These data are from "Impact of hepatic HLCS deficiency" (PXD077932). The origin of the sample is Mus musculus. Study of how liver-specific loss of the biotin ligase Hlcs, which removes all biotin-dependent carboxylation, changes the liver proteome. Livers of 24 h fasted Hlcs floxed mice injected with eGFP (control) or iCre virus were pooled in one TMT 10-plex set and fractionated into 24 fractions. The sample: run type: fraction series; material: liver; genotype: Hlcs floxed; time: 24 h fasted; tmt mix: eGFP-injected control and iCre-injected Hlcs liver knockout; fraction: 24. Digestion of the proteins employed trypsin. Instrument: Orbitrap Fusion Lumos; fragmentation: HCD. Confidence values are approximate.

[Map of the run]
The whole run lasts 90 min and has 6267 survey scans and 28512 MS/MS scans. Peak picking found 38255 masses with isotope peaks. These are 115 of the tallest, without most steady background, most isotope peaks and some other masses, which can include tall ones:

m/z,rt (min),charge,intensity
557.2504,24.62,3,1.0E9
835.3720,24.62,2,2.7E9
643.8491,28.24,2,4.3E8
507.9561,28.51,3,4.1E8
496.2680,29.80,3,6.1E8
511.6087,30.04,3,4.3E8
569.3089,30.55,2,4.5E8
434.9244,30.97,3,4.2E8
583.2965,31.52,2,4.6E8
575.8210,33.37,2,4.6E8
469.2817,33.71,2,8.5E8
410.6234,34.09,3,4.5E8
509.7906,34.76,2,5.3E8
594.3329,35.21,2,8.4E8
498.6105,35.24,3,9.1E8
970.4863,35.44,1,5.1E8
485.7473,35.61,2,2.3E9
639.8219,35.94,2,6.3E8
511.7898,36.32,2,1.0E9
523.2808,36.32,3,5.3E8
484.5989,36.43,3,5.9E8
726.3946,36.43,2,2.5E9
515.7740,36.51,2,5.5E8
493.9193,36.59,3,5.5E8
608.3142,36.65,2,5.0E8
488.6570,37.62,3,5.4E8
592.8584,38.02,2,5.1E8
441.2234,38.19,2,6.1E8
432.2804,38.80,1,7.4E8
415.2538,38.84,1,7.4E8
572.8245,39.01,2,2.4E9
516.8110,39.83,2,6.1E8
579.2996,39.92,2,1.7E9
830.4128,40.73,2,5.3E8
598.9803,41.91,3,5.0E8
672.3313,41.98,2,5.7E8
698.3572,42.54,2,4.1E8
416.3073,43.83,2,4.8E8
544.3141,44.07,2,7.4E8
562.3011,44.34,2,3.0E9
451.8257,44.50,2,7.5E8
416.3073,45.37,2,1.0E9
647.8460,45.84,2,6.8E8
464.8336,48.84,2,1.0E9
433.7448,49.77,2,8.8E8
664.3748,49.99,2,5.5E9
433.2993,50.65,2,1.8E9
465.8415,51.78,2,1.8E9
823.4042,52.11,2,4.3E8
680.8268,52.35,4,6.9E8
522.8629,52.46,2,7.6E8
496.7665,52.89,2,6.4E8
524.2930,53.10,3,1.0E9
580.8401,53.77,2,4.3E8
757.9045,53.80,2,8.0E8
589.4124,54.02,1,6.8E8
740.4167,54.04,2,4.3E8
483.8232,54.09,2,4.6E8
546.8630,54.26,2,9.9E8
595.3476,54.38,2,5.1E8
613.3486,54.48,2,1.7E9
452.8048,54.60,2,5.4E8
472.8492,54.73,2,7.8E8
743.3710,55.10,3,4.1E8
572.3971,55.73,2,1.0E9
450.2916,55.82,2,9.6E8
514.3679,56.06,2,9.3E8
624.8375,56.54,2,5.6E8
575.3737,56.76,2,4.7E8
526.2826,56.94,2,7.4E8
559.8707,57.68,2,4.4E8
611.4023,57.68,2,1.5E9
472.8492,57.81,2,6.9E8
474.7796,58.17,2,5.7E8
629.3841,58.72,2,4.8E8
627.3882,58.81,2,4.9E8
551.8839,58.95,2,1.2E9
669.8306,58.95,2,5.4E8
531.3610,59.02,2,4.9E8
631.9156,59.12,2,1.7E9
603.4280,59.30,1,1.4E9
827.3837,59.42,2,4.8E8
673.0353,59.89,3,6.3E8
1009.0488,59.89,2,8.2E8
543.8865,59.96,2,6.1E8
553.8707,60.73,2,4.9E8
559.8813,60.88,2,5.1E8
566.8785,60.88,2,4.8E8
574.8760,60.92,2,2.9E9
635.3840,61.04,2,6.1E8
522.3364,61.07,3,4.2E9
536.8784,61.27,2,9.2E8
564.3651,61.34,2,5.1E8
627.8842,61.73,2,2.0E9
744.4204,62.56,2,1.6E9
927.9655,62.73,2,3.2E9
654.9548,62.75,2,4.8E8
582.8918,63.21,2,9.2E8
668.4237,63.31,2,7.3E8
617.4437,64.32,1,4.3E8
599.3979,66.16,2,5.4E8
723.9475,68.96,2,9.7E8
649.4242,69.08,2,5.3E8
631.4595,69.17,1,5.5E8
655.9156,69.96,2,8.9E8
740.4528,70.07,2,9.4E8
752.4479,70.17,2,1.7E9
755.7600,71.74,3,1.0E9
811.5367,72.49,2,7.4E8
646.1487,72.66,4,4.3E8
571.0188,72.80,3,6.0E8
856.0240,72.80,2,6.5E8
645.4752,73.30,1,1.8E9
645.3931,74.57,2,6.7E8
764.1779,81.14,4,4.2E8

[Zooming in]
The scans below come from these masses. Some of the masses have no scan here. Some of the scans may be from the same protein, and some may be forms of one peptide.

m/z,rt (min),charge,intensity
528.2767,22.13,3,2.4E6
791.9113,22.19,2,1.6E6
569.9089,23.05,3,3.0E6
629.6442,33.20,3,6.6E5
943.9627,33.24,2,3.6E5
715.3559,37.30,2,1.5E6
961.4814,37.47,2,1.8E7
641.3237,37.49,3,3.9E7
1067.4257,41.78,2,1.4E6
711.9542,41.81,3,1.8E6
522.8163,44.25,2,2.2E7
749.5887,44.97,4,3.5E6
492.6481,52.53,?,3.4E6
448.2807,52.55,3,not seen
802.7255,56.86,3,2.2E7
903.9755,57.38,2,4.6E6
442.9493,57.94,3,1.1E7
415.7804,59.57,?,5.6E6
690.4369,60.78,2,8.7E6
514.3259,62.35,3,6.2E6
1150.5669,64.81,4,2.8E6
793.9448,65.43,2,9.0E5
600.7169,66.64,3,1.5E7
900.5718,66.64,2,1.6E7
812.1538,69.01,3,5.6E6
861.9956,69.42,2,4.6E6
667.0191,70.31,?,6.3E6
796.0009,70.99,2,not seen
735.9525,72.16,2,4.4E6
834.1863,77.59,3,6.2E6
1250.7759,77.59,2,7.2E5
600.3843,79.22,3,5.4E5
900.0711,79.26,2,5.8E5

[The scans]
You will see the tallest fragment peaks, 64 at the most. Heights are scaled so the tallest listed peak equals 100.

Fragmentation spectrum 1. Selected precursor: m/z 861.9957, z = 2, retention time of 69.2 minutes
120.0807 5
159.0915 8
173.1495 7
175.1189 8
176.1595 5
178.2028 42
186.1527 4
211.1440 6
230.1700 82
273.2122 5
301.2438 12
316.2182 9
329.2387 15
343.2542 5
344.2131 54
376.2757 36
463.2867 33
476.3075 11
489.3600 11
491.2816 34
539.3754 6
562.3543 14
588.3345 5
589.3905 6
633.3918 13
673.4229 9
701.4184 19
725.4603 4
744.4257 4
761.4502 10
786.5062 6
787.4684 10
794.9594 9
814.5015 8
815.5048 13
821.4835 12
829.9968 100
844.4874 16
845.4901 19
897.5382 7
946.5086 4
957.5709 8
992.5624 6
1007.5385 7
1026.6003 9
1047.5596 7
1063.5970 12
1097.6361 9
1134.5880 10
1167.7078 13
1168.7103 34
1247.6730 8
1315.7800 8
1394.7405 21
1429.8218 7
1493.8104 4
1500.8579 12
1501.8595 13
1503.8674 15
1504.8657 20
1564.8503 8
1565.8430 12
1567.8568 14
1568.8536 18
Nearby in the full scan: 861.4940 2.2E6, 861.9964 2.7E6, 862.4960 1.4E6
Peptide call: [TMT6plex]-VFLSTTGGAWVISR
Estimated confidence: 85%
Protein: Flavin-containing monooxygenase 1 (Fmo1, P50285)
Fragment assignments:
m/z 120.0807: Imm-F
m/z 159.0915: Imm-W
m/z 175.1189: y1+
m/z 230.1700: intact tag
m/z 301.2438: a1+
m/z 329.2387: b1+
m/z 476.3075: b2+
m/z 589.3905: b3+
m/z 946.5086: y9+
m/z 992.5624: b8+
m/z 1047.5596: y10+
m/z 1063.5970: b9+
m/z 1134.5880: y11+
m/z 1247.6730: y12+
m/z 1394.7405: y13+

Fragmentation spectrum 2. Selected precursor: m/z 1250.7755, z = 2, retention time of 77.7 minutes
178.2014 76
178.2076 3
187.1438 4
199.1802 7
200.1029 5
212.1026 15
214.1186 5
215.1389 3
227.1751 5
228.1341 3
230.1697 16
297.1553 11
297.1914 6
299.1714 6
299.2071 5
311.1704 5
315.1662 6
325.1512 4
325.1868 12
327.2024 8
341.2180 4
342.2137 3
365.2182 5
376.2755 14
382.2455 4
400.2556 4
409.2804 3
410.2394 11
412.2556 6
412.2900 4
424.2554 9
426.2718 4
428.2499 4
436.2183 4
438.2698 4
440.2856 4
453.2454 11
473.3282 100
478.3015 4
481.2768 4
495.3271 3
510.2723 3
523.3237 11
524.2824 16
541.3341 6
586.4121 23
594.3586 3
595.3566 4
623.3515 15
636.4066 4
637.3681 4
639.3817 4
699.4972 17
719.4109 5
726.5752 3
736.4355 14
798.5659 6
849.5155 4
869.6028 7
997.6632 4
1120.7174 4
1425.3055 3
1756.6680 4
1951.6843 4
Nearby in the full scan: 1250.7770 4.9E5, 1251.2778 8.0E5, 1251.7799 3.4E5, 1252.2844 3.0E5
Peptide call: LLGGVTIAQGGVLPNIQAVLLPK[TMT6plex]
Estimated confidence: 99%
Protein: Histone H2A type 2-B (H2ac21, Q64522) (or a close relative)
Fragment assignments:
m/z 199.1802: a2+
m/z 214.1186: GGV internal
m/z 227.1751: b2+
m/z 228.1341: LGG internal
m/z 230.1697: intact tag
m/z 299.1714: QAV internal
m/z 315.1662: GGVT internal
m/z 325.1868: LPN internal
m/z 327.2024: LGGV internal
m/z 341.2180: b4+
m/z 376.2755: y1+
m/z 412.2556: IQAV internal
m/z 412.2900: a5+
m/z 424.2554: VLPN internal
m/z 438.2698: LPNI internal
m/z 440.2856: b5+
m/z 453.2454: PNIQ internal
m/z 473.3282: y2+
m/z 523.3237: b6-H2O+
m/z 524.2824: PNIQA internal
m/z 541.3341: b6+
m/z 586.4121: y3+
m/z 623.3515: PNIQAV internal
m/z 636.4066: b7-H2O+
m/z 699.4972: y4+
m/z 798.5659: y5+
m/z 869.6028: y6+
m/z 997.6632: y7+

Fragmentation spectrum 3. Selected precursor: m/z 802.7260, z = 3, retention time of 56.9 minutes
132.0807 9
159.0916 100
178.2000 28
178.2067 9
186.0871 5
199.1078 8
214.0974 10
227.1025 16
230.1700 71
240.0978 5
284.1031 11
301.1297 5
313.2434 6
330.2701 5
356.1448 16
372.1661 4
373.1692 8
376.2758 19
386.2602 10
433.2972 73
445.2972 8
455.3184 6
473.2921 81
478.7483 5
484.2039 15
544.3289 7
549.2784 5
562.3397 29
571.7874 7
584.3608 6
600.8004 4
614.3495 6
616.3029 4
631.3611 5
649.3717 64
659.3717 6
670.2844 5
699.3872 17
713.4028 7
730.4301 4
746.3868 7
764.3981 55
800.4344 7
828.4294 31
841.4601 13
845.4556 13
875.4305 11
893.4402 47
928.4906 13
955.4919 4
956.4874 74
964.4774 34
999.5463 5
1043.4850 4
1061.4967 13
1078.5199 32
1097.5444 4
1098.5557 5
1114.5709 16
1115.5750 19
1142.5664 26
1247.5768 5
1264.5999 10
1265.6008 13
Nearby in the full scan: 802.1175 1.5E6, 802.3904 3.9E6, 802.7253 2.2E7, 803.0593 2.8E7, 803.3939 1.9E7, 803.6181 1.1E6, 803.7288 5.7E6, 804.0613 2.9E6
Peptide call: DK[TMT6plex]PEEQWWNAEDSEGK[TMT6plex]
Estimated confidence: 95%
Close rivals: K[TMT6plex]DPEEQWWNAEDSEGK[TMT6plex] 5%
Protein: Adapter molecule crk (Crk, Q64010)
Fragment assignments (top candidate):
m/z 159.0916: Imm-W
m/z 186.0871: NA internal
m/z 199.1078: PE-CO internal
m/z 227.1025: PE internal
m/z 230.1700: intact tag
m/z 301.1297: WN internal
m/z 356.1448: PEE internal
m/z 372.1661: WNA internal
m/z 376.2758: y1+
m/z 433.2972: y2+
m/z 445.2972: a2+
m/z 455.3184: K[TMT6plex]P internal
m/z 473.2921: b2+
m/z 478.7483: b6++
m/z 484.2039: PEEQ internal
m/z 544.3289: y3-H2O+
m/z 562.3397: y3+
m/z 571.7874: b7++
m/z 584.3608: K[TMT6plex]PE internal
m/z 631.3611: y4-H2O+
m/z 649.3717: y4+
m/z 670.2844: PEEQW internal
m/z 699.3872: b4+
m/z 713.4028: K[TMT6plex]PEE internal
m/z 746.3868: y5-H2O+
m/z 764.3981: y5+
m/z 800.4344: a5+
m/z 828.4294: b5+
m/z 875.4305: y6-H2O+
m/z 893.4402: y6+
m/z 928.4906: a6+
m/z 956.4874: b6+
m/z 964.4774: y7+
m/z 1061.4967: y8-NH3+
m/z 1078.5199: y8+
m/z 1114.5709: a7+
m/z 1115.5750: a7+ iso1
m/z 1142.5664: b7+
m/z 1247.5768: y9-NH3+
m/z 1264.5999: y9+
m/z 1265.6008: y9+ iso1

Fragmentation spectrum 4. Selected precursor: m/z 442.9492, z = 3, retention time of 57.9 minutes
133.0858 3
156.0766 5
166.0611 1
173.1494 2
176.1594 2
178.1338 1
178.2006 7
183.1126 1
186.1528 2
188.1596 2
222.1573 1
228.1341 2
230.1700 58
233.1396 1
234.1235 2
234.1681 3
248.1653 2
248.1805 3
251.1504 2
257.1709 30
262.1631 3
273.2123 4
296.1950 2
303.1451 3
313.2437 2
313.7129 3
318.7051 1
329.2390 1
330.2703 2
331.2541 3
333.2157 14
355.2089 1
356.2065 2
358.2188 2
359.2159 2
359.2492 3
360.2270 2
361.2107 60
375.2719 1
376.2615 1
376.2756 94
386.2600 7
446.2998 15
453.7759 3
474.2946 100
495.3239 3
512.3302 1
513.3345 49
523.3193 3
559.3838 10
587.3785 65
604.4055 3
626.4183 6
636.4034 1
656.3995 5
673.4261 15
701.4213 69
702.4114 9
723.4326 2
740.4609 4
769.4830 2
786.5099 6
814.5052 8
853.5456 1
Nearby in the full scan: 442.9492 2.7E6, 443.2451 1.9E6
Peptide call: [TMT6plex]-MLLNLHK[TMT6plex]
Estimated confidence: 99%
Protein: 26S proteasome non-ATPase regulatory subunit 14 (Psmd14, O35593)
Fragment assignments:
m/z 228.1341: LN internal
m/z 230.1700: intact tag
m/z 251.1504: LH internal
m/z 257.1709: y2++
m/z 313.7129: y3++
m/z 333.2157: a1+
m/z 359.2492: y1-NH3+
m/z 361.2107: b1+
m/z 376.2756: y1+
m/z 446.2998: a2+
m/z 474.2946: b2+
m/z 495.3239: y2-H2O+
m/z 513.3345: y2+
m/z 559.3838: a3+
m/z 587.3785: b3+
m/z 626.4183: y3+
m/z 673.4261: a4+
m/z 701.4213: b4+
m/z 723.4326: y4-NH3+
m/z 740.4609: y4+
m/z 786.5099: a5+
m/z 814.5052: b5+
m/z 853.5456: y5+

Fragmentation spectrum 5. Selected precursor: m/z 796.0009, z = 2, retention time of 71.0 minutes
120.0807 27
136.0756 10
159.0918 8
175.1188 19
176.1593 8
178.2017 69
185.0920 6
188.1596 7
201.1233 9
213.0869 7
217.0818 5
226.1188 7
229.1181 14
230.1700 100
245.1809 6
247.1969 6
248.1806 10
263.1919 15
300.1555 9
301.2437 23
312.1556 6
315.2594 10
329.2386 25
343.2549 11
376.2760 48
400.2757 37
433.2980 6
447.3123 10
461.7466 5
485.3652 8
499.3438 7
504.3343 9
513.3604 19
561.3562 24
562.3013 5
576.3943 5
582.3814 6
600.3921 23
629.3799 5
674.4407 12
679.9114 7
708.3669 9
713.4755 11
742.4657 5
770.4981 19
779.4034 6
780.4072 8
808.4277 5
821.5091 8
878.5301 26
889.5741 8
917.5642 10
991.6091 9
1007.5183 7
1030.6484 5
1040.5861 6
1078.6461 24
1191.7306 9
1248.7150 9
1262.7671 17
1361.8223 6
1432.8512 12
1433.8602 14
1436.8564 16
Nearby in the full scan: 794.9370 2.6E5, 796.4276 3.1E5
Peptide call: [TMT6plex]-VAISLGFLGGAK[TMT6plex]
Estimated confidence: 99%
Protein: Iron-sulfur clusters transporter ABCB7, mitochondrial (Abcb7, Q61102)
Fragment assignments:
m/z 120.0807: Imm-F
m/z 201.1233: IS internal
m/z 230.1700: intact tag
m/z 301.2437: a1+
m/z 329.2386: b1+
m/z 376.2760: y1+
m/z 400.2757: b2+
m/z 447.3123: y2+
m/z 485.3652: a3+
m/z 504.3343: y3+
m/z 513.3604: b3+
m/z 561.3562: y4+
m/z 582.3814: b4-H2O+
m/z 600.3921: b4+
m/z 674.4407: y5+
m/z 713.4755: b5+
m/z 770.4981: b6+
m/z 821.5091: y6+
m/z 878.5301: y7+
m/z 889.5741: a7+
m/z 917.5642: b7+
m/z 991.6091: y8+
m/z 1030.6484: b8+
m/z 1078.6461: y9+
m/z 1191.7306: y10+
m/z 1262.7671: y11+

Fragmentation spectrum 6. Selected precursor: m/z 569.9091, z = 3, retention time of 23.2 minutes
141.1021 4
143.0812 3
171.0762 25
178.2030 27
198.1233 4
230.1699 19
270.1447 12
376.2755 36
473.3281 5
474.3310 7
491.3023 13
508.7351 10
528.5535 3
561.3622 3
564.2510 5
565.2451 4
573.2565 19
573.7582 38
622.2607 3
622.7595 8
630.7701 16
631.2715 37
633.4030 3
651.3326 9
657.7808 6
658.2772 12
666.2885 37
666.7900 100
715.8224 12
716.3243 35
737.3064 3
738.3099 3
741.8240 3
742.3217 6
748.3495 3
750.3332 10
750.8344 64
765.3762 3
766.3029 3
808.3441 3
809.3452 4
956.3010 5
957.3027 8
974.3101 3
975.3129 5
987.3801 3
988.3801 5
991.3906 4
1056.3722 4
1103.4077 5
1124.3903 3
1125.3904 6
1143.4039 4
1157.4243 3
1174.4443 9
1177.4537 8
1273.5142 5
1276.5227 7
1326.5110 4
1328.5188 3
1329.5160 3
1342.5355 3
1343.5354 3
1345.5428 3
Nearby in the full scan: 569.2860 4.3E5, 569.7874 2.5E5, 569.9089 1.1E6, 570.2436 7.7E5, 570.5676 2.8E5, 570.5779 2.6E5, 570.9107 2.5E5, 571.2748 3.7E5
Peptide call: no reliable match

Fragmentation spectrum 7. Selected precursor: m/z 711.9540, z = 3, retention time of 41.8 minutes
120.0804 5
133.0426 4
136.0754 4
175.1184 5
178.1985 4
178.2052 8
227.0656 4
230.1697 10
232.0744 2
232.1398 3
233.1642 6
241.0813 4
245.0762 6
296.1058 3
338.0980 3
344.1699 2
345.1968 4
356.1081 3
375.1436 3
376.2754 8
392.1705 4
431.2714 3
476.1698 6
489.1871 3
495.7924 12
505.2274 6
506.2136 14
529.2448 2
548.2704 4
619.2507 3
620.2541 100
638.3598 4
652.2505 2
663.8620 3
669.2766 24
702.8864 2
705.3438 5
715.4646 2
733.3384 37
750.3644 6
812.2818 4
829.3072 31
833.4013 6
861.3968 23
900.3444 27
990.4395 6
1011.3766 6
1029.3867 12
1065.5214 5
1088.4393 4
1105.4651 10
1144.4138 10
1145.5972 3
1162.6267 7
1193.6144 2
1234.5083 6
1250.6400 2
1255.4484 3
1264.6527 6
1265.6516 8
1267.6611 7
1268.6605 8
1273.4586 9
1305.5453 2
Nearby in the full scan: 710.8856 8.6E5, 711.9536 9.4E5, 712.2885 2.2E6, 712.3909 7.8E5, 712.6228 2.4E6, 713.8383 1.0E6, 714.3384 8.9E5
Peptide call: [TMT6plex]-DC[Carbamidomethyl]DLQEDEAC[Carbamidomethyl]YNC[Carbamidomethyl]GR
Estimated confidence: 99%
Protein: CCHC-type zinc finger nucleic acid binding protein (Cnbp, P53996)
Fragment assignments:
m/z 133.0426: Imm-C(cam)
m/z 136.0754: Imm-Y
m/z 175.1184: y1+
m/z 227.0656: ED-H2O internal
m/z 230.1697: intact tag
m/z 232.0744: AC[Carbamidomethyl] internal
m/z 232.1398: y2+
m/z 245.0762: ED internal
m/z 345.1968: b1+
m/z 375.1436: y3-NH3+
m/z 392.1705: y3+
m/z 489.1871: y4-NH3+
m/z 505.2274: b2+
m/z 506.2136: y4+
m/z 620.2541: b3+
m/z 652.2505: y5-NH3+
m/z 669.2766: y5+
m/z 705.3438: a4+
m/z 733.3384: b4+
m/z 812.2818: y6-NH3+
m/z 829.3072: y6+
m/z 833.4013: a5+
m/z 861.3968: b5+
m/z 900.3444: y7+
m/z 990.4395: b6+
m/z 1011.3766: y8-H2O+
m/z 1029.3867: y8+
m/z 1088.4393: b7-NH3+
m/z 1105.4651: b7+
m/z 1144.4138: y9+
m/z 1234.5083: b8+
m/z 1255.4484: y10-H2O+
m/z 1273.4586: y10+
m/z 1305.5453: b9+

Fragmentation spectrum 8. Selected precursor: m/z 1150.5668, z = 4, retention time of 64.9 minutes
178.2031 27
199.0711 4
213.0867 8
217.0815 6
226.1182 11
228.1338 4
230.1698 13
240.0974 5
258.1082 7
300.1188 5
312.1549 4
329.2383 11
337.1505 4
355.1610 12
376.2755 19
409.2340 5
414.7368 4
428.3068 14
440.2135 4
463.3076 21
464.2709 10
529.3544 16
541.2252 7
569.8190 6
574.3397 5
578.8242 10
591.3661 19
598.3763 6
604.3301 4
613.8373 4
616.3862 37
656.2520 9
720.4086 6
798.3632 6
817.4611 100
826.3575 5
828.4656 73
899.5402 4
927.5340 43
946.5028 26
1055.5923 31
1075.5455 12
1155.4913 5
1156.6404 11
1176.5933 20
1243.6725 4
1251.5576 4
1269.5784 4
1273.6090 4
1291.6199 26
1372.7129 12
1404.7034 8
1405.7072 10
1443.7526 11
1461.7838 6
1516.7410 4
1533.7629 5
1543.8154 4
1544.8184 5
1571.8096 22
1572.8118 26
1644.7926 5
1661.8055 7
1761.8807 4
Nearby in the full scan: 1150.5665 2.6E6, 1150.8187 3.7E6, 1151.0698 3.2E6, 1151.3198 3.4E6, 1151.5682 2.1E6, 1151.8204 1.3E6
Peptide call: [TMT6plex]-VVTSPDVQTSEAQPQEGEDGLGSANLVEQLDTEEPEQSK[TMT6plex]
Estimated confidence: 99%
Protein: Small ribosomal subunit protein mS27 (Mrps27, Q8BK72)
Fragment assignments:
m/z 199.0711: SE-H2O internal
m/z 213.0867: PD internal
m/z 217.0815: SE internal
m/z 226.1182: QP internal
m/z 228.1338: VQ internal
m/z 230.1698: intact tag
m/z 240.0974: QE-H2O internal
m/z 258.1082: QE internal
m/z 300.1188: SPD internal
m/z 312.1549: PDV internal
m/z 329.2383: b1+
m/z 337.1505: PQE-H2O internal
m/z 355.1610: PQE internal
m/z 376.2755: y1+
m/z 409.2340: y5++
m/z 428.3068: b2+
m/z 440.2135: PDVQ internal
m/z 463.3076: y2+
m/z 529.3544: b3+
m/z 541.2252: PQEGE internal
m/z 574.3397: y3-NH3+
m/z 591.3661: y3+
m/z 598.3763: b4-H2O+
m/z 616.3862: b4+
m/z 656.2520: PQEGED internal
m/z 720.4086: y4+
m/z 817.4611: y5+
m/z 828.4656: b6+
m/z 899.5402: a7+
m/z 927.5340: b7+
m/z 946.5028: y6+
m/z 1055.5923: b8+
m/z 1075.5455: y7+
m/z 1156.6404: b9+
m/z 1176.5933: y8+
m/z 1243.6725: b10+
m/z 1273.6090: y9-H2O+
m/z 1291.6199: y9+
m/z 1372.7129: b11+
m/z 1404.7034: y10+
m/z 1405.7072: y10+ iso1
m/z 1443.7526: b12+
m/z 1543.8154: a13+
m/z 1544.8184: a13+ iso1
m/z 1571.8096: b13+
m/z 1572.8118: b13+ iso1
m/z 1644.7926: y12-NH3+
m/z 1661.8055: y12+

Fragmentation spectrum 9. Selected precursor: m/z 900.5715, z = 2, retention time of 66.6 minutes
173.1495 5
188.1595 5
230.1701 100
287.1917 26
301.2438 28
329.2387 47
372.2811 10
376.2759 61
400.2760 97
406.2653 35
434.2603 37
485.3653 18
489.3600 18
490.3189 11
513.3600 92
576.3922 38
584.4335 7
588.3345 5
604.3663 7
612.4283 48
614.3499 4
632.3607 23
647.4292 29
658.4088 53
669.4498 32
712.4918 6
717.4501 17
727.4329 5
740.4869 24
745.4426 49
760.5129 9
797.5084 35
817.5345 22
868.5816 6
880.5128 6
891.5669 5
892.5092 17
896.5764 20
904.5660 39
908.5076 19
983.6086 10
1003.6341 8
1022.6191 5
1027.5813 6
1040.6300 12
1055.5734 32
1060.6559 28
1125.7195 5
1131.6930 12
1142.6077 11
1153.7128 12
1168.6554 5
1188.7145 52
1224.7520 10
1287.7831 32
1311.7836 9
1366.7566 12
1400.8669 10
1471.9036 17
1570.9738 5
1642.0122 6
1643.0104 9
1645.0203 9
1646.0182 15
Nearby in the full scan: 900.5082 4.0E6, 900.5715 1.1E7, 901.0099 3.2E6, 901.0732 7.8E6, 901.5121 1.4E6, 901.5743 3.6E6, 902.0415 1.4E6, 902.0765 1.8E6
Peptide call: [TMT6plex]-VAIVGAGVSGLASIK[TMT6plex]
Estimated confidence: 99%
Protein: Flavin-containing monooxygenase 1 (Fmo1, P50285)
Fragment assignments:
m/z 230.1701: intact tag
m/z 301.2438: a1+
m/z 329.2387: b1+
m/z 372.2811: a2+
m/z 376.2759: y1+
m/z 400.2760: b2+
m/z 485.3653: a3+
m/z 489.3600: y2+
m/z 513.3600: b3+
m/z 576.3922: y3+
m/z 584.4335: a4+
m/z 612.4283: b4+
m/z 647.4292: y4+
m/z 669.4498: b5+
m/z 712.4918: a6+
m/z 740.4869: b6+
m/z 760.5129: y5+
m/z 797.5084: b7+
m/z 817.5345: y6+
m/z 868.5816: a8+
m/z 891.5669: parent-H2O++
m/z 896.5764: b8+
m/z 904.5660: y7+
m/z 983.6086: b9+
m/z 1003.6341: y8+
m/z 1022.6191: b10-H2O+
m/z 1040.6300: b10+
m/z 1060.6559: y9+
m/z 1125.7195: a11+
m/z 1131.6930: y10+
m/z 1153.7128: b11+
m/z 1188.7145: y11+
m/z 1224.7520: b12+
m/z 1287.7831: y12+
m/z 1311.7836: b13+
m/z 1400.8669: y13+
m/z 1471.9036: y14+
Likely interfering peptide: [TMT6plex]-GFPTIYFSPANK[TMT6plex] (2+), giving b2+ 434.2603, y2+ 490.3189, b4+ 632.3607, y4+ 658.4088, b5+ 745.4426, y6+ 892.5092, b6+ 908.5076, b7+ 1055.5734, b8+ 1142.6077, y8+ 1168.6554, y10+ 1366.7566

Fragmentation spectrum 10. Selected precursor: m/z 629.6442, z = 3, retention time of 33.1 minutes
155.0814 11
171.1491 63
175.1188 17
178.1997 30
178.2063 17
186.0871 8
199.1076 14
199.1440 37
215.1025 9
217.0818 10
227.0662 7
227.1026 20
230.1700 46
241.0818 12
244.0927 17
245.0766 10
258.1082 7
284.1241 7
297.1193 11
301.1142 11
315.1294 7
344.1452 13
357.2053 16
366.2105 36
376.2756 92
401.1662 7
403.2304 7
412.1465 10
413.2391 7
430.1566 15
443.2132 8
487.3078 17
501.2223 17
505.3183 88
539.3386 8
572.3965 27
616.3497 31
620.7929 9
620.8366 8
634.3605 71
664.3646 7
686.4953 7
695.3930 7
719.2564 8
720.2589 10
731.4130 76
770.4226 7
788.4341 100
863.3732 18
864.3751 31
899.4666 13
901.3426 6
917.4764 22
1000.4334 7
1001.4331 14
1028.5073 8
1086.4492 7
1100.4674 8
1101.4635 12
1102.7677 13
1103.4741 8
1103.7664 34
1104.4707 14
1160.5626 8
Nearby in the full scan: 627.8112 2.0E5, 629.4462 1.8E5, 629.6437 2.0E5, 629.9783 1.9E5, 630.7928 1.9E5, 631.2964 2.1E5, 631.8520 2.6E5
Peptide call: VVVDEGQDQEGPEEK[TMT6plex]
Estimated confidence: 99%
Protein: Solute carrier family 38 member 10 (Slc38a10, Q5I012)
Fragment assignments:
m/z 155.0814: GP internal
m/z 171.1491: a2+
m/z 186.0871: GQ internal
m/z 199.1076: PE-CO internal
m/z 199.1440: b2+
m/z 215.1025: VD internal
m/z 217.0818: DE-CO internal
m/z 227.0662: DE-H2O internal
m/z 227.1026: PE internal
m/z 230.1700: intact tag
m/z 244.0927: QD internal
m/z 245.0766: DE internal
m/z 258.1082: QE internal
m/z 284.1241: EGP internal
m/z 297.1193: EGQ-H2O internal
m/z 301.1142: GQD internal
m/z 315.1294: EGQ internal
m/z 344.1452: VDE internal
m/z 357.2053: y4-H2O++
m/z 366.2105: y4++
m/z 376.2756: y1+
m/z 401.1662: VDEG internal
m/z 413.2391: b4+
m/z 430.1566: DEGQ internal
m/z 443.2132: VVDE internal
m/z 487.3078: y2-H2O+
m/z 505.3183: y2+
m/z 616.3497: y3-H2O+
m/z 634.3605: y3+
m/z 731.4130: y4+
m/z 770.4226: y5-H2O+
m/z 788.4341: y5+
m/z 899.4666: y6-H2O+
m/z 917.4764: y6+
m/z 1028.5073: y7-NH3+
m/z 1160.5626: y8+

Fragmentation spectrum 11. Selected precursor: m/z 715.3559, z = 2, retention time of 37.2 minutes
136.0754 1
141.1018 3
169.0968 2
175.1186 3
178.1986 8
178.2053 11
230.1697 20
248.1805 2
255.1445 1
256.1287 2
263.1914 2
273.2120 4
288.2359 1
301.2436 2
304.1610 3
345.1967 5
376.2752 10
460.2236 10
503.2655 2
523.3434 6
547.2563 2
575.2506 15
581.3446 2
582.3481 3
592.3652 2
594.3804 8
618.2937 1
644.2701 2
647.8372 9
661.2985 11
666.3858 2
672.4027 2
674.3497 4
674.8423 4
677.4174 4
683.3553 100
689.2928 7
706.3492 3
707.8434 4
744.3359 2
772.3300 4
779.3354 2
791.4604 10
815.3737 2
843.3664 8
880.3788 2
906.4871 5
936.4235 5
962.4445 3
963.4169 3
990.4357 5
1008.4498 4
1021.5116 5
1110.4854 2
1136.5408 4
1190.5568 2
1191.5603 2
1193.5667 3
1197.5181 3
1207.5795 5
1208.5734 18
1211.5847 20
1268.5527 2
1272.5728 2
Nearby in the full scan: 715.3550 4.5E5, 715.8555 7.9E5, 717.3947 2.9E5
Peptide call: [TMT6plex]-DDDNM[Oxidation]AFK[TMT6plex]
Estimated confidence: 99%
Protein: Monocarboxylate transporter 10 (Slc16a10, Q3U9N9)
Fragment assignments:
m/z 230.1697: intact tag
m/z 345.1967: b1+
m/z 376.2752: y1+
m/z 460.2236: b2+
m/z 523.3434: y2+
m/z 547.2563: a3+
m/z 575.2506: b3+
m/z 594.3804: y3+
m/z 661.2985: a4+
m/z 677.4174: y4-CH4SO+
m/z 683.3553: parent-CH4SO++
m/z 689.2928: b4+
m/z 706.3492: parent-H2O++
m/z 772.3300: b5-CH4SO+
m/z 791.4604: y5-CH4SO+
m/z 843.3664: b6-CH4SO+
m/z 906.4871: y6-CH4SO+
m/z 990.4357: b7-CH4SO+
m/z 1021.5116: y7-CH4SO+

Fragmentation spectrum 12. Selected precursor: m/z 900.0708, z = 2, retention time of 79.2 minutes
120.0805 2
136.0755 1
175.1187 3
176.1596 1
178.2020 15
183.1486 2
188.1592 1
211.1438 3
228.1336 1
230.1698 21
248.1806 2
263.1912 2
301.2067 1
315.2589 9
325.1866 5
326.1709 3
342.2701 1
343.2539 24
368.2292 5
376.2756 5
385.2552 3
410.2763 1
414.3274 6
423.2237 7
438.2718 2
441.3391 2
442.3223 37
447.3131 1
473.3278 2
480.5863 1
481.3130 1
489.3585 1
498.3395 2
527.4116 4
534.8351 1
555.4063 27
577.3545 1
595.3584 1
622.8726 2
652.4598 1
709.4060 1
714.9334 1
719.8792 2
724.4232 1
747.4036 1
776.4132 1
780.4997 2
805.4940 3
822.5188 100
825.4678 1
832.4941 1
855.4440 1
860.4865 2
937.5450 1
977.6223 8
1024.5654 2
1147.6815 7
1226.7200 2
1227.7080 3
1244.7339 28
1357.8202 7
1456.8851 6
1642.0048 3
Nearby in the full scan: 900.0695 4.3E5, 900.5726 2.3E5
Peptide call: [TMT6plex]-LVLPPLDPLNLPLR
Estimated confidence: 99%
Protein: Superkiller complex protein 2 (Skic2, Q6NZR5)
Fragment assignments:
m/z 175.1187: y1+
m/z 183.1486: LP-CO internal
m/z 211.1438: LP internal
m/z 228.1336: LN internal
m/z 230.1698: intact tag
m/z 315.2589: a1+
m/z 325.1866: PLN internal
m/z 326.1709: PLD internal
m/z 343.2539: b1+
m/z 368.2292: y3-NH3+
m/z 385.2552: y3+
m/z 414.3274: a2+
m/z 423.2237: PPLD internal
m/z 438.2718: PLNL internal
m/z 442.3223: b2+
m/z 481.3130: y4-NH3+
m/z 498.3395: y4+
m/z 527.4116: a3+
m/z 555.4063: b3+
m/z 595.3584: y5-NH3+
m/z 622.8726: y11++
m/z 652.4598: b4+
m/z 805.4940: y7-NH3+
m/z 822.5188: y7+
m/z 937.5450: y8+
m/z 977.6223: b7+
m/z 1147.6815: y10+
m/z 1226.7200: y11-H2O+
m/z 1227.7080: y11-NH3+
m/z 1244.7339: y11+
m/z 1357.8202: y12+
m/z 1456.8851: y13+

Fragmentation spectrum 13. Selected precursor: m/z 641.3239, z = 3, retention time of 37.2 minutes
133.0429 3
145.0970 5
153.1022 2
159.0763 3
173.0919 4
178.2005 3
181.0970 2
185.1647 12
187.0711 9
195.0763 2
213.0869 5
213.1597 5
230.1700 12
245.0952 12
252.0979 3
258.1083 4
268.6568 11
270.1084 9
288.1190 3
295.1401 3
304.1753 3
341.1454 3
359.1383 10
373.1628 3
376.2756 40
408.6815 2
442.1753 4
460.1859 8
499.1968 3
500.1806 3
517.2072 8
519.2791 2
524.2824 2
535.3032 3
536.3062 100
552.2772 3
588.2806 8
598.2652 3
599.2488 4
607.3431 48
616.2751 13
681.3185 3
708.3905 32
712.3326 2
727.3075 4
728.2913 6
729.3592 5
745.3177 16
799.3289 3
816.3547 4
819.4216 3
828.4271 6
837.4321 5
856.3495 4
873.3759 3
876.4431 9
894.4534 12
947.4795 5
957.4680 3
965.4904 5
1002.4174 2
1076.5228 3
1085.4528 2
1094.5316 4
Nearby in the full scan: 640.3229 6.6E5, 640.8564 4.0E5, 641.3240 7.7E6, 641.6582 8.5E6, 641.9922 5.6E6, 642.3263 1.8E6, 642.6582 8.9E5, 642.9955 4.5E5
Peptide call: VLPM[Oxidation]NTGVEAGETAC[Carbamidomethyl]K[TMT6plex]
Estimated confidence: 95%
Protein: Ornithine aminotransferase, mitochondrial (Oat, P29758)
Fragment assignments:
m/z 133.0429: Imm-C(cam)
m/z 145.0970: TA-CO internal
m/z 159.0763: TG internal
m/z 173.0919: TA internal
m/z 185.1647: a2+
m/z 187.0711: GE internal
m/z 213.1597: b2+
m/z 230.1700: intact tag
m/z 245.0952: PM[Oxidation] internal
m/z 258.1083: EAG internal
m/z 268.6568: y2++
m/z 270.1084: GET-H2O internal
m/z 288.1190: GET internal
m/z 304.1753: y3++
m/z 359.1383: PM[Oxidation]N internal
m/z 376.2756: y1+
m/z 460.1859: PM[Oxidation]NT internal
m/z 517.2072: PM[Oxidation]NTG internal
m/z 519.2791: y2-NH3+
m/z 536.3062: y2+
m/z 607.3431: y3+
m/z 616.2751: PM[Oxidation]NTGV internal
m/z 708.3905: y4+
m/z 712.3326: b7-NH3+
m/z 729.3592: b7+
m/z 819.4216: y5-H2O+
m/z 828.4271: b8+
m/z 837.4321: y5+
m/z 876.4431: y6-H2O+
m/z 894.4534: y6+
m/z 947.4795: y7-H2O+
m/z 957.4680: b9+
m/z 965.4904: y7+
m/z 1076.5228: y8-H2O+
m/z 1094.5316: y8+

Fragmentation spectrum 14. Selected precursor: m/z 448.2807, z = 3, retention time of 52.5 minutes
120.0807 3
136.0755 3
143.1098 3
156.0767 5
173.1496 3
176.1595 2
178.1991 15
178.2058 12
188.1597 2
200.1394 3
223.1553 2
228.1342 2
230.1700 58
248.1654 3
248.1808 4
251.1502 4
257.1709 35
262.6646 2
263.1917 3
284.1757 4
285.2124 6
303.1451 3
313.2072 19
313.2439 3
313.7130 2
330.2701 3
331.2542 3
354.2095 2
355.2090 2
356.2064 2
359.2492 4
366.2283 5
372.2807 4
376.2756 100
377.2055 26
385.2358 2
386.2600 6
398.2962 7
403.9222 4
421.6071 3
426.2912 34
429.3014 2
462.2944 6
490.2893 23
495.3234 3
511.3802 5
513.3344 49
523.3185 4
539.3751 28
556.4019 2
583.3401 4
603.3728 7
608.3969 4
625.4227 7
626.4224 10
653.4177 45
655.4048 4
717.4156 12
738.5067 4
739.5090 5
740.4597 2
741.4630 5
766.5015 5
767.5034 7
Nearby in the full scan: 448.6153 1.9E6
Against scan 4, the neutral mass is about 15.99 Da heavier. The peaks in common include that scan's y1+, y2+, y2++, y3+, y3++ and y4+. Moved by the same mass: that scan's b1+ to 377.2055, b2+ to 490.2893, b3+ to 603.3728, b4+ to 717.4156.
Peptide call: [TMT6plex]-M[Oxidation]LLNLHK[TMT6plex]
Estimated confidence: 99%
Protein: 26S proteasome non-ATPase regulatory subunit 14 (Psmd14, O35593)
Fragment assignments:
m/z 200.1394: LN-CO internal
m/z 223.1553: LH-CO internal
m/z 228.1342: LN internal
m/z 230.1700: intact tag
m/z 251.1502: LH internal
m/z 257.1709: y2++
m/z 313.7130: y3++
m/z 359.2492: y1-NH3+
m/z 376.2756: y1+
m/z 377.2055: b1+
m/z 426.2912: b2-CH4SO+
m/z 462.2944: a2+
m/z 490.2893: b2+
m/z 495.3234: y2-H2O+
m/z 513.3344: y2+
m/z 539.3751: b3-CH4SO+
m/z 603.3728: b3+
m/z 626.4224: y3+
m/z 653.4177: b4-CH4SO+
m/z 717.4156: b4+
m/z 740.4597: y4+
m/z 766.5015: b5-CH4SO+

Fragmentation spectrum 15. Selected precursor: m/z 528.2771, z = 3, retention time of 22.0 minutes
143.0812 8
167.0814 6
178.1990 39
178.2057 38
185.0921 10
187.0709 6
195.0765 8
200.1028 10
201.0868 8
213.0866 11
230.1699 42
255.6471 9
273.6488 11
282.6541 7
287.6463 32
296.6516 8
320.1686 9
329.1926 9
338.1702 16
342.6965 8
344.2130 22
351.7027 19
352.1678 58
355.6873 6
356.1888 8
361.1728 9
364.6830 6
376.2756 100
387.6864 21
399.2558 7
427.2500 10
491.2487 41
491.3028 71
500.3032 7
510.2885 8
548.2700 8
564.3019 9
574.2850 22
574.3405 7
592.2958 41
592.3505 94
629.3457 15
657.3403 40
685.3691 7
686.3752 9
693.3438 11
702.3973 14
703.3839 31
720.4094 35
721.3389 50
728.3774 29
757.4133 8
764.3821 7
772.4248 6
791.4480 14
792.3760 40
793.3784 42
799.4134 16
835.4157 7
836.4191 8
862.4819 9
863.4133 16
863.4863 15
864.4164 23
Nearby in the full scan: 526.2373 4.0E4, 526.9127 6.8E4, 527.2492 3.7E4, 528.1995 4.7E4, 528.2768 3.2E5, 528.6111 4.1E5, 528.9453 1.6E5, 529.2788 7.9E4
Peptide call: [TMT6plex]-GGM[Oxidation]TEAAQTDK[TMT6plex]
Estimated confidence: 99%
Protein: BAG family molecular chaperone regulator 3 (Bag3, Q9JLV1)
Fragment assignments:
m/z 143.0812: AA internal
m/z 200.1028: AQ internal
m/z 201.0868: EA internal
m/z 230.1699: intact tag
m/z 344.2130: b2+
m/z 351.7027: y4-H2O++
m/z 376.2756: y1+
m/z 427.2500: b3-CH4SO+
m/z 491.2487: b3+
m/z 491.3028: y2+
m/z 564.3019: a4+
m/z 574.2850: b4-H2O+
m/z 574.3405: y3-H2O+
m/z 592.2958: b4+
m/z 592.3505: y3+
m/z 657.3403: b5-CH4SO+
m/z 693.3438: a5+
m/z 702.3973: y4-H2O+
m/z 703.3839: y4-NH3+
m/z 720.4094: y4+
m/z 721.3389: b5+
m/z 728.3774: b6-CH4SO+
m/z 764.3821: a6+
m/z 791.4480: y5+
m/z 792.3760: b6+
m/z 799.4134: b7-CH4SO+
m/z 835.4157: a7+
m/z 862.4819: y6+
m/z 863.4133: b7+

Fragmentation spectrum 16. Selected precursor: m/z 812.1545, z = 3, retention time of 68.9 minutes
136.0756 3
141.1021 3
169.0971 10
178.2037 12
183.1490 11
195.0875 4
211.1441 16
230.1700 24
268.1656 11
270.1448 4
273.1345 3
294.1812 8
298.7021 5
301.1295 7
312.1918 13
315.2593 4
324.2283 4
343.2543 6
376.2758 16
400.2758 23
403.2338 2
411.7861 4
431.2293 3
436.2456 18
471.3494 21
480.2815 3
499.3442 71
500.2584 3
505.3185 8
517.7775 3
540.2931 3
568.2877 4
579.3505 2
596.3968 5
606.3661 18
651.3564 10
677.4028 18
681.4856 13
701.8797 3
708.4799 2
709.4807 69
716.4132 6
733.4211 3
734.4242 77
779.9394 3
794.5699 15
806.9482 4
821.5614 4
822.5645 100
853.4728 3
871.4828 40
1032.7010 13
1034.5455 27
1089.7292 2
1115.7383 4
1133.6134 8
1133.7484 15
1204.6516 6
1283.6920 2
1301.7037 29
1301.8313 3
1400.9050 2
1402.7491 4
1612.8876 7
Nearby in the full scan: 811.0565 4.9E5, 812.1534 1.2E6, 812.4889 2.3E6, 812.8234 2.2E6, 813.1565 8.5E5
Peptide call: [TMT6plex]-LGVPLLPLTPAVYHGATEK[TMT6plex]
Estimated confidence: 99%
Protein: Malonate--CoA ligase ACSF3, mitochondrial (Acsf3, Q3URE1)
Fragment assignments:
m/z 136.0756: Imm-Y
m/z 141.1021: PA-CO internal
m/z 169.0971: PA internal
m/z 183.1490: PL-CO internal
m/z 195.0875: HG internal
m/z 211.1441: PL internal
m/z 230.1700: intact tag
m/z 268.1656: PAV internal
m/z 270.1448: TPA internal
m/z 273.1345: YH-CO internal
m/z 294.1812: PLT-H2O internal
m/z 301.1295: YH internal
m/z 312.1918: PLT internal
m/z 315.2593: a1+
m/z 324.2283: PLL internal
m/z 343.2543: b1+
m/z 376.2758: y1+
m/z 400.2758: b2+
m/z 431.2293: PAVY internal
m/z 436.2456: y6++
m/z 471.3494: a3+
m/z 480.2815: PLTPA internal
m/z 499.3442: b3+
m/z 505.3185: y2+
m/z 517.7775: y7++
m/z 568.2877: PAVYH internal
m/z 579.3505: PLTPAV internal
m/z 596.3968: b4+
m/z 606.3661: y3+
m/z 651.3564: y10++
m/z 677.4028: y4+
m/z 681.4856: a5+
m/z 701.8797: y11++
m/z 709.4807: b5+
m/z 716.4132: y5-H2O+
m/z 734.4242: y5+
m/z 794.5699: a6+
m/z 806.9482: y13++
m/z 822.5645: b6+
m/z 853.4728: y6-H2O+
m/z 871.4828: y6+
m/z 1032.7010: b8+
m/z 1034.5455: y7+
m/z 1115.7383: b9-H2O+
m/z 1133.6134: y8+
m/z 1133.7484: b9+
m/z 1204.6516: y9+
m/z 1283.6920: y10-H2O+
m/z 1301.7037: y10+
m/z 1301.8313: b11+
m/z 1400.9050: b12+
m/z 1402.7491: y11+
m/z 1612.8876: y13+

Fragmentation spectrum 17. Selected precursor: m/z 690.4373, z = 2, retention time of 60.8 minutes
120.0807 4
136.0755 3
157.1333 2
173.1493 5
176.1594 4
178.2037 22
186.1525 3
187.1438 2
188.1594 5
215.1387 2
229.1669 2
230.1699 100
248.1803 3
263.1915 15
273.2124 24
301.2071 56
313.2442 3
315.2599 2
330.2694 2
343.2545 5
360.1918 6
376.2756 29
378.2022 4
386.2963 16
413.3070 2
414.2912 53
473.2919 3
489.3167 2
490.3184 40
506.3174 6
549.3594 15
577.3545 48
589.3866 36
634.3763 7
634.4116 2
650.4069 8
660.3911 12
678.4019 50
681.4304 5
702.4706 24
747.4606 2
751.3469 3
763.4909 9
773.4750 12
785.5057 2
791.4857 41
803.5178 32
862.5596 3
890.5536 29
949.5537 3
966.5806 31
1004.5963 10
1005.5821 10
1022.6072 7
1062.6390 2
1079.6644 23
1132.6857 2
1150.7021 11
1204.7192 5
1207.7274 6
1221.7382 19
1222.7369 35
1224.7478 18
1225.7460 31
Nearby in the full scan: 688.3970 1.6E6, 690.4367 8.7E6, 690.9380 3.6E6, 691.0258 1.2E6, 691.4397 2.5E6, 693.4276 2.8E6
Peptide call: [TMT6plex]-ALYTLVNK[TMT6plex]
Estimated confidence: 99%
Protein: Small ribosomal subunit protein mS27 (Mrps27, Q8BK72)
Fragment assignments:
m/z 136.0755: Imm-Y
m/z 187.1438: TL-CO internal
m/z 215.1387: TL internal
m/z 230.1699: intact tag
m/z 273.2124: a1+
m/z 301.2071: b1+
m/z 360.1918: LYT-H2O internal
m/z 376.2756: y1+
m/z 378.2022: LYT internal
m/z 386.2963: a2+
m/z 414.2912: b2+
m/z 473.2919: y2-NH3+
m/z 490.3184: y2+
m/z 549.3594: a3+
m/z 577.3545: b3+
m/z 589.3866: y3+
m/z 650.4069: a4+
m/z 660.3911: b4-H2O+
m/z 678.4019: b4+
m/z 681.4304: parent-H2O++
m/z 702.4706: y4+
m/z 763.4909: a5+
m/z 773.4750: b5-H2O+
m/z 785.5057: y5-H2O+
m/z 791.4857: b5+
m/z 803.5178: y5+
m/z 862.5596: a6+
m/z 890.5536: b6+
m/z 949.5537: y6-NH3+
m/z 966.5806: y6+
m/z 1004.5963: b7+
m/z 1062.6390: y7-NH3+
m/z 1079.6644: y7+

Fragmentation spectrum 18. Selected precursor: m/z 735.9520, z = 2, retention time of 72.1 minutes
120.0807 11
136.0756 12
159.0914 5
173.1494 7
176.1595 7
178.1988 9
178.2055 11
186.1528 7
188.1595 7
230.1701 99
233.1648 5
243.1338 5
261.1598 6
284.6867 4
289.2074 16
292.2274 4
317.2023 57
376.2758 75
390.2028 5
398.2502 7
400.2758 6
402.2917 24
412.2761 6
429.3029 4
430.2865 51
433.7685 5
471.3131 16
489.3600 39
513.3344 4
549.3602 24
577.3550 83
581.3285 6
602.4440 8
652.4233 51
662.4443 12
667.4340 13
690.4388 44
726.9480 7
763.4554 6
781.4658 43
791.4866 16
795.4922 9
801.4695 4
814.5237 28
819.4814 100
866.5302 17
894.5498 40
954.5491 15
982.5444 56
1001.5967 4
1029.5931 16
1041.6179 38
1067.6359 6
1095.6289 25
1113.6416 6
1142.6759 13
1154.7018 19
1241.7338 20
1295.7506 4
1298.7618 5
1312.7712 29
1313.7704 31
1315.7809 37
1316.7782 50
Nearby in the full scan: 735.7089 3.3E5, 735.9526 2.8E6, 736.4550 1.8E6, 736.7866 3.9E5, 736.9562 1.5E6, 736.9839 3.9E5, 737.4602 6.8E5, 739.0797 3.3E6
Peptide call: [TMT6plex]-SLFLEYLK[TMT6plex]
Estimated confidence: 99%
Protein: Flavin-containing monooxygenase 1 (Fmo1, P50285)
Fragment assignments:
m/z 120.0807: Imm-F
m/z 136.0756: Imm-Y
m/z 230.1701: intact tag
m/z 233.1648: LF-CO internal
m/z 243.1338: LE internal
m/z 261.1598: LF internal
m/z 289.2074: a1+
m/z 317.2023: b1+
m/z 376.2758: y1+
m/z 390.2028: FLE internal
m/z 402.2917: a2+
m/z 412.2761: b2-H2O+
m/z 430.2865: b2+
m/z 489.3600: y2+
m/z 549.3602: a3+
m/z 577.3550: b3+
m/z 652.4233: y3+
m/z 662.4443: a4+
m/z 690.4388: b4+
m/z 726.9480: parent-H2O++
m/z 763.4554: y4-H2O+
m/z 781.4658: y4+
m/z 791.4866: a5+
m/z 801.4695: b5-H2O+
m/z 819.4814: b5+
m/z 894.5498: y5+
m/z 954.5491: a6+
m/z 982.5444: b6+
m/z 1041.6179: y6+
m/z 1067.6359: a7+
m/z 1095.6289: b7+
m/z 1154.7018: y7+

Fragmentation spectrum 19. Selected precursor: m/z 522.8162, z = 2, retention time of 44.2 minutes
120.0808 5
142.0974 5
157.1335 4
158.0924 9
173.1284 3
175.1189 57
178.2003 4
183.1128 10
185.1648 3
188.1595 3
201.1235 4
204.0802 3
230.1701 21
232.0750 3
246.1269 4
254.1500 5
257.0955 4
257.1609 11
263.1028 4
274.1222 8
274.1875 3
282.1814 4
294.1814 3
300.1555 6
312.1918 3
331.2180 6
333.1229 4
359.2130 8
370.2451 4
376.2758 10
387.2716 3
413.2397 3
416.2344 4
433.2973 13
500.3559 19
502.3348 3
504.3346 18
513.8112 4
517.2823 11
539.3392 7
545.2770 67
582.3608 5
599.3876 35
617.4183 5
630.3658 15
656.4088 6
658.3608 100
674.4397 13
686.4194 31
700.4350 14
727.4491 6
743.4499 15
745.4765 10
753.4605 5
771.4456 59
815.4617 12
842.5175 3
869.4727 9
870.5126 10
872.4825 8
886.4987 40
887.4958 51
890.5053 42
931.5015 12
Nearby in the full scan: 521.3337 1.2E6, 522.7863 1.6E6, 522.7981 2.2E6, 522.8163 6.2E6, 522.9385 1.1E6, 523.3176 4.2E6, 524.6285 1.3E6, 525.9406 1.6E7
Peptide call: [TMT6plex]-EGELLVR
Estimated confidence: 99%
Protein: Malonate--CoA ligase ACSF3, mitochondrial (Acsf3, Q3URE1) (or a close relative)
Fragment assignments:
m/z 158.0924: y1-NH3+
m/z 175.1189: y1+
m/z 230.1701: intact tag
m/z 257.1609: y2-NH3+
m/z 274.1875: y2+
m/z 300.1555: GEL internal
m/z 331.2180: a1+
m/z 359.2130: b1+
m/z 370.2451: y3-NH3+
m/z 387.2716: y3+
m/z 413.2397: GELL internal
m/z 416.2344: b2+
m/z 500.3559: y4+
m/z 513.8112: parent-H2O++
m/z 517.2823: a3+
m/z 545.2770: b3+
m/z 630.3658: a4+
m/z 658.3608: b4+
m/z 686.4194: y6+
m/z 743.4499: a5+
m/z 771.4456: b5+
m/z 842.5175: a6+
m/z 870.5126: b6+

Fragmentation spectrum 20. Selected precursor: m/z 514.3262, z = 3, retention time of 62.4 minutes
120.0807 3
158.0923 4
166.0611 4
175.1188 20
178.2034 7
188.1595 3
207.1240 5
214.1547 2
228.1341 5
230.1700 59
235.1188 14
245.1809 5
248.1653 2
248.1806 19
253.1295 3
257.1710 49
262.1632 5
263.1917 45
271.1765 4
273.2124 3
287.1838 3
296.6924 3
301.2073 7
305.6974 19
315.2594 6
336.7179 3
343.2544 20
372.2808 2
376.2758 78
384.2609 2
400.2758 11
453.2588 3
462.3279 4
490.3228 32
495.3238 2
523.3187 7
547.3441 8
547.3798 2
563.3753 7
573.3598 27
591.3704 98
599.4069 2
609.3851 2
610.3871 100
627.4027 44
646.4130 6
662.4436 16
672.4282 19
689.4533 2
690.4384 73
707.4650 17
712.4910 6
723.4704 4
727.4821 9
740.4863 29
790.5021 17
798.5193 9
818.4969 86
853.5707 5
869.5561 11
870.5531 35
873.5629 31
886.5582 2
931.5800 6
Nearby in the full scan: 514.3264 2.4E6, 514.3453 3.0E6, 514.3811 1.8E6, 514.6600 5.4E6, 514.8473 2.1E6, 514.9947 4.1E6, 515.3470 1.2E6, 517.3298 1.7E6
Peptide call: [TMT6plex]-LFTVQIPHK[TMT6plex]
Estimated confidence: 99%
Protein: Guanine nucleotide-exchange factor SEC12 (Preb, Q9WUQ2)
Fragment assignments:
m/z 120.0807: Imm-F
m/z 207.1240: PH-CO internal
m/z 228.1341: VQ internal
m/z 230.1700: intact tag
m/z 235.1188: PH internal
m/z 257.1710: y2++
m/z 305.6974: y3++
m/z 315.2594: a1+
m/z 343.2544: b1+
m/z 376.2758: y1+
m/z 462.3279: a2+
m/z 490.3228: b2+
m/z 495.3238: y2-H2O+
m/z 563.3753: a3+
m/z 573.3598: b3-H2O+
m/z 591.3704: b3+
m/z 610.3871: y3+
m/z 662.4436: a4+
m/z 672.4282: b4-H2O+
m/z 690.4384: b4+
m/z 723.4704: y4+
m/z 790.5021: a5+
m/z 818.4969: b5+
m/z 931.5800: b6+

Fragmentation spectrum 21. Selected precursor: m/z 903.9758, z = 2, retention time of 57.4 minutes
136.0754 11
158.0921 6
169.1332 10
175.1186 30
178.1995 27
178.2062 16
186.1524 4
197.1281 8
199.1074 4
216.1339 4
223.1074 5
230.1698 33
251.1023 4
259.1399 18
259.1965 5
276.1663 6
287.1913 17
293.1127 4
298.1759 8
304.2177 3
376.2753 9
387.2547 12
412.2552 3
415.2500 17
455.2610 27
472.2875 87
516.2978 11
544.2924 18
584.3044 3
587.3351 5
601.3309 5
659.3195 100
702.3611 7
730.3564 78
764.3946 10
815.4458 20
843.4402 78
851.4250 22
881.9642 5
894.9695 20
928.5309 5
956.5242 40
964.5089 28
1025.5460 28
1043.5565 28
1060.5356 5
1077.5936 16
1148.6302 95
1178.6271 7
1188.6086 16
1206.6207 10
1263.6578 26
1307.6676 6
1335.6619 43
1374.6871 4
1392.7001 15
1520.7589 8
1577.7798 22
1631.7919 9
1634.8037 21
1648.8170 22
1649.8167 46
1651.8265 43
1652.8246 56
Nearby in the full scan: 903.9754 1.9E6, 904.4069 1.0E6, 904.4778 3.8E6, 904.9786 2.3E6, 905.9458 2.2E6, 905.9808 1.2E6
Peptide call: [TMT6plex]-GQEDAILSYEPVTR
Estimated confidence: 99%
Protein: Disks large homolog 3 (Dlg3, P70175)
Fragment assignments:
m/z 136.0754: Imm-Y
m/z 158.0921: y1-NH3+
m/z 169.1332: PV-CO internal
m/z 175.1186: y1+
m/z 197.1281: PV internal
m/z 223.1074: SY-CO internal
m/z 230.1698: intact tag
m/z 251.1023: SY internal
m/z 259.1399: y2-NH3+
m/z 259.1965: a1+
m/z 276.1663: y2+
m/z 287.1913: b1+
m/z 293.1127: YE internal
m/z 298.1759: PVT internal
m/z 387.2547: a2+
m/z 415.2500: b2+
m/z 455.2610: y4-NH3+
m/z 472.2875: y4+
m/z 516.2978: a3+
m/z 544.2924: b3+
m/z 584.3044: y5-NH3+
m/z 601.3309: y5+
m/z 659.3195: b4+
m/z 702.3611: a5+
m/z 730.3564: b5+
m/z 764.3946: y6+
m/z 815.4458: a6+
m/z 843.4402: b6+
m/z 851.4250: y7+
m/z 894.9695: parent-H2O++
m/z 928.5309: a7+
m/z 956.5242: b7+
m/z 964.5089: y8+
m/z 1025.5460: b8-H2O+
m/z 1043.5565: b8+
m/z 1077.5936: y9+
m/z 1148.6302: y10+
m/z 1178.6271: a9+
m/z 1188.6086: b9-H2O+
m/z 1206.6207: b9+
m/z 1263.6578: y11+
m/z 1307.6676: a10+
m/z 1335.6619: b10+
m/z 1374.6871: y12-H2O+
m/z 1392.7001: y12+
m/z 1520.7589: y13+

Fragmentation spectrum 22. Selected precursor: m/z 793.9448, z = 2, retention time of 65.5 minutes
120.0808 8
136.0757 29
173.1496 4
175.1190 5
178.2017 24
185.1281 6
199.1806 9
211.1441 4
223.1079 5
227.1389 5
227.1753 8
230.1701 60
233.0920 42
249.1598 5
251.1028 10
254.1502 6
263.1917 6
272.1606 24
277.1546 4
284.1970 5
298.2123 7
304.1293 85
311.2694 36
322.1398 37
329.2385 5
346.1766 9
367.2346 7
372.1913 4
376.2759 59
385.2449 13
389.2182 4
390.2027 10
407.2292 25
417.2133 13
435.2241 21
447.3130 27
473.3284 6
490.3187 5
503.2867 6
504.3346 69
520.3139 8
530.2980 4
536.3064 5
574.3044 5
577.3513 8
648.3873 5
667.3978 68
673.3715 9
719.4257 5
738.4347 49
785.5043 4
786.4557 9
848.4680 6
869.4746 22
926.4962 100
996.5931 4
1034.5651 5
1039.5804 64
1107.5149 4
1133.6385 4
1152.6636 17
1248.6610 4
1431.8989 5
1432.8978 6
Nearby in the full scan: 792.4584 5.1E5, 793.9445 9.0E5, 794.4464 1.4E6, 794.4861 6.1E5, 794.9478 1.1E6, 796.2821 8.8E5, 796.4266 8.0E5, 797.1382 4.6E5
Peptide call: YSALIIGMAYGAK[TMT6plex]
Estimated confidence: 99%
Protein: ATP synthase F(0) complex subunit e, mitochondrial (Atp5me, Q06185)
Fragment assignments:
m/z 136.0757: Imm-Y
m/z 185.1281: AL internal
m/z 199.1806: LI-CO internal
m/z 223.1079: a2+
m/z 227.1753: LI internal
m/z 230.1701: intact tag
m/z 233.0920: b2-H2O+
m/z 251.1028: b2+
m/z 254.1502: SAL-H2O internal
m/z 272.1606: SAL internal
m/z 284.1970: IIG internal
m/z 298.2123: ALI internal
m/z 304.1293: b3-H2O+
m/z 322.1398: b3+
m/z 376.2759: y1+
m/z 385.2449: SALI internal
m/z 407.2292: a4+
m/z 417.2133: b4-H2O+
m/z 435.2241: b4+
m/z 447.3130: y2+
m/z 504.3346: y3+
m/z 530.2980: b5-H2O+
m/z 667.3978: y4+
m/z 738.4347: y5+
m/z 869.4746: y6+
m/z 926.4962: y7+
m/z 1039.5804: y8+
m/z 1152.6636: y9+

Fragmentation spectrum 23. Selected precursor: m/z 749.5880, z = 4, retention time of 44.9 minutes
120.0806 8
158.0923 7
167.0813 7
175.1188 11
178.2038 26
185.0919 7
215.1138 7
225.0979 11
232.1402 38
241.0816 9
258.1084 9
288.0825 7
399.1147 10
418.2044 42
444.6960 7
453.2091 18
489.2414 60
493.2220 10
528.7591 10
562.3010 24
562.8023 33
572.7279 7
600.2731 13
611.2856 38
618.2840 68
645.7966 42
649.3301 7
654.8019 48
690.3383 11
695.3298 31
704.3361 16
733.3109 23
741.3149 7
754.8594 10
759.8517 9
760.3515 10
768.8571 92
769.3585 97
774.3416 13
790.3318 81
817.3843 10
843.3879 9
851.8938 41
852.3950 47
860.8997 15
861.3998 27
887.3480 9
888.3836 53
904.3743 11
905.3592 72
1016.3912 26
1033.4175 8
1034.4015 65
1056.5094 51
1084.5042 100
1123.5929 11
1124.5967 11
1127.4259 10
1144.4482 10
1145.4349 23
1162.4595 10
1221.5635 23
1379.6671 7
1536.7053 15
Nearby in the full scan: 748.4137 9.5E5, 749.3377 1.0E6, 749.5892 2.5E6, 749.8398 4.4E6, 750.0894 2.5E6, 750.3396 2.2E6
Peptide call: unassigned

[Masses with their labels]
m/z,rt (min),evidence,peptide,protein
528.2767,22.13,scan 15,[TMT6plex]-GGM[Oxidation]TEAAQTDK[TMT6plex],Bag3
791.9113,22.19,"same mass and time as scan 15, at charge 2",[TMT6plex]-GGM[Oxidation]TEAAQTDK[TMT6plex],Bag3
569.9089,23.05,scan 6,unknown,-
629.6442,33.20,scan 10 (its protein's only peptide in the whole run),VVVDEGQDQEGPEEK[TMT6plex],Slc38a10 (rests on one peptide)
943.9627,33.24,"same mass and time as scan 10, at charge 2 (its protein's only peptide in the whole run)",VVVDEGQDQEGPEEK[TMT6plex],Slc38a10 (rests on one peptide)
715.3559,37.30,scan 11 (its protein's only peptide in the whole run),[TMT6plex]-DDDNM[Oxidation]AFK[TMT6plex],Slc16a10 (rests on one peptide)
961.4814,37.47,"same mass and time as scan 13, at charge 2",VLPM[Oxidation]NTGVEAGETAC[Carbamidomethyl]K[TMT6plex],Oat
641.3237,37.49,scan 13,VLPM[Oxidation]NTGVEAGETAC[Carbamidomethyl]K[TMT6plex],Oat
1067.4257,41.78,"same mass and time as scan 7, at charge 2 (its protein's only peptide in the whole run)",[TMT6plex]-DC[Carbamidomethyl]DLQEDEAC[Carbamidomethyl]YNC[Carbamidomethyl]GR,Cnbp (rests on one peptide)
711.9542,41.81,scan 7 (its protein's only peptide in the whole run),[TMT6plex]-DC[Carbamidomethyl]DLQEDEAC[Carbamidomethyl]YNC[Carbamidomethyl]GR,Cnbp (rests on one peptide)
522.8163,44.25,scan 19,[TMT6plex]-EGELLVR,Acsf3 (or a close relative)
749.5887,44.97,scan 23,unknown,-
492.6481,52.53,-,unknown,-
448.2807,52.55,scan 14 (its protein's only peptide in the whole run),[TMT6plex]-M[Oxidation]LLNLHK[TMT6plex],Psmd14 (rests on one peptide)
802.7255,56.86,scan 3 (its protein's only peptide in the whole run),DK[TMT6plex]PEEQWWNAEDSEGK[TMT6plex],Crk (rests on one peptide)
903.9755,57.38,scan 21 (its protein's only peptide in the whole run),[TMT6plex]-GQEDAILSYEPVTR,Dlg3 (rests on one peptide)
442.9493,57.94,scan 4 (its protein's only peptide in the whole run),[TMT6plex]-MLLNLHK[TMT6plex],Psmd14 (rests on one peptide)
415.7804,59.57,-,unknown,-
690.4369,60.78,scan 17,[TMT6plex]-ALYTLVNK[TMT6plex],Mrps27
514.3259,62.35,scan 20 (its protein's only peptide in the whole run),[TMT6plex]-LFTVQIPHK[TMT6plex],Preb (rests on one peptide)
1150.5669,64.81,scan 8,[TMT6plex]-VVTSPDVQTSEAQPQEGEDGLGSANLVEQLDTEEPEQSK[TMT6plex],Mrps27
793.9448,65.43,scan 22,YSALIIGMAYGAK[TMT6plex],Atp5me
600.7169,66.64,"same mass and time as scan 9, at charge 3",[TMT6plex]-VAIVGAGVSGLASIK[TMT6plex],Fmo1
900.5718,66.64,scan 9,[TMT6plex]-VAIVGAGVSGLASIK[TMT6plex],Fmo1
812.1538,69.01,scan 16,[TMT6plex]-LGVPLLPLTPAVYHGATEK[TMT6plex],Acsf3
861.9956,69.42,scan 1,[TMT6plex]-VFLSTTGGAWVISR,Fmo1
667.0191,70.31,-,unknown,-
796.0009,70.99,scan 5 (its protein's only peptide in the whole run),[TMT6plex]-VAISLGFLGGAK[TMT6plex],Abcb7 (rests on one peptide)
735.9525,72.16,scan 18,[TMT6plex]-SLFLEYLK[TMT6plex],Fmo1
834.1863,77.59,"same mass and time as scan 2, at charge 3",LLGGVTIAQGGVLPNIQAVLLPK[TMT6plex],H2ac21 (or a close relative)
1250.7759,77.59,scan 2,LLGGVTIAQGGVLPNIQAVLLPK[TMT6plex],H2ac21 (or a close relative)
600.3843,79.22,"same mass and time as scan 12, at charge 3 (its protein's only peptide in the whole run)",[TMT6plex]-LVLPPLDPLNLPLR,Skic2 (rests on one peptide)
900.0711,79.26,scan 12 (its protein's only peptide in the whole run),[TMT6plex]-LVLPPLDPLNLPLR,Skic2 (rests on one peptide)

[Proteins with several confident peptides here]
- Scans 1, 9 and 18: 3 peptides of Flavin-containing monooxygenase 1 (Fmo1, P50285). These scans cover residues 5-19, 85-92 and 210-223 of its 532 residues.
- Scans 8 and 17: 2 peptides of Small ribosomal subunit protein mS27 (Mrps27, Q8BK72). These scans cover residues 125-132 and 289-327 of its 415 residues.
- Scans 16 and 19: 2 peptides of Malonate--CoA ligase ACSF3, mitochondrial (Acsf3, Q3URE1). These scans cover residues 163-181 and 420-426 of its 583 residues. 1 of the peptides could also come from a close relative.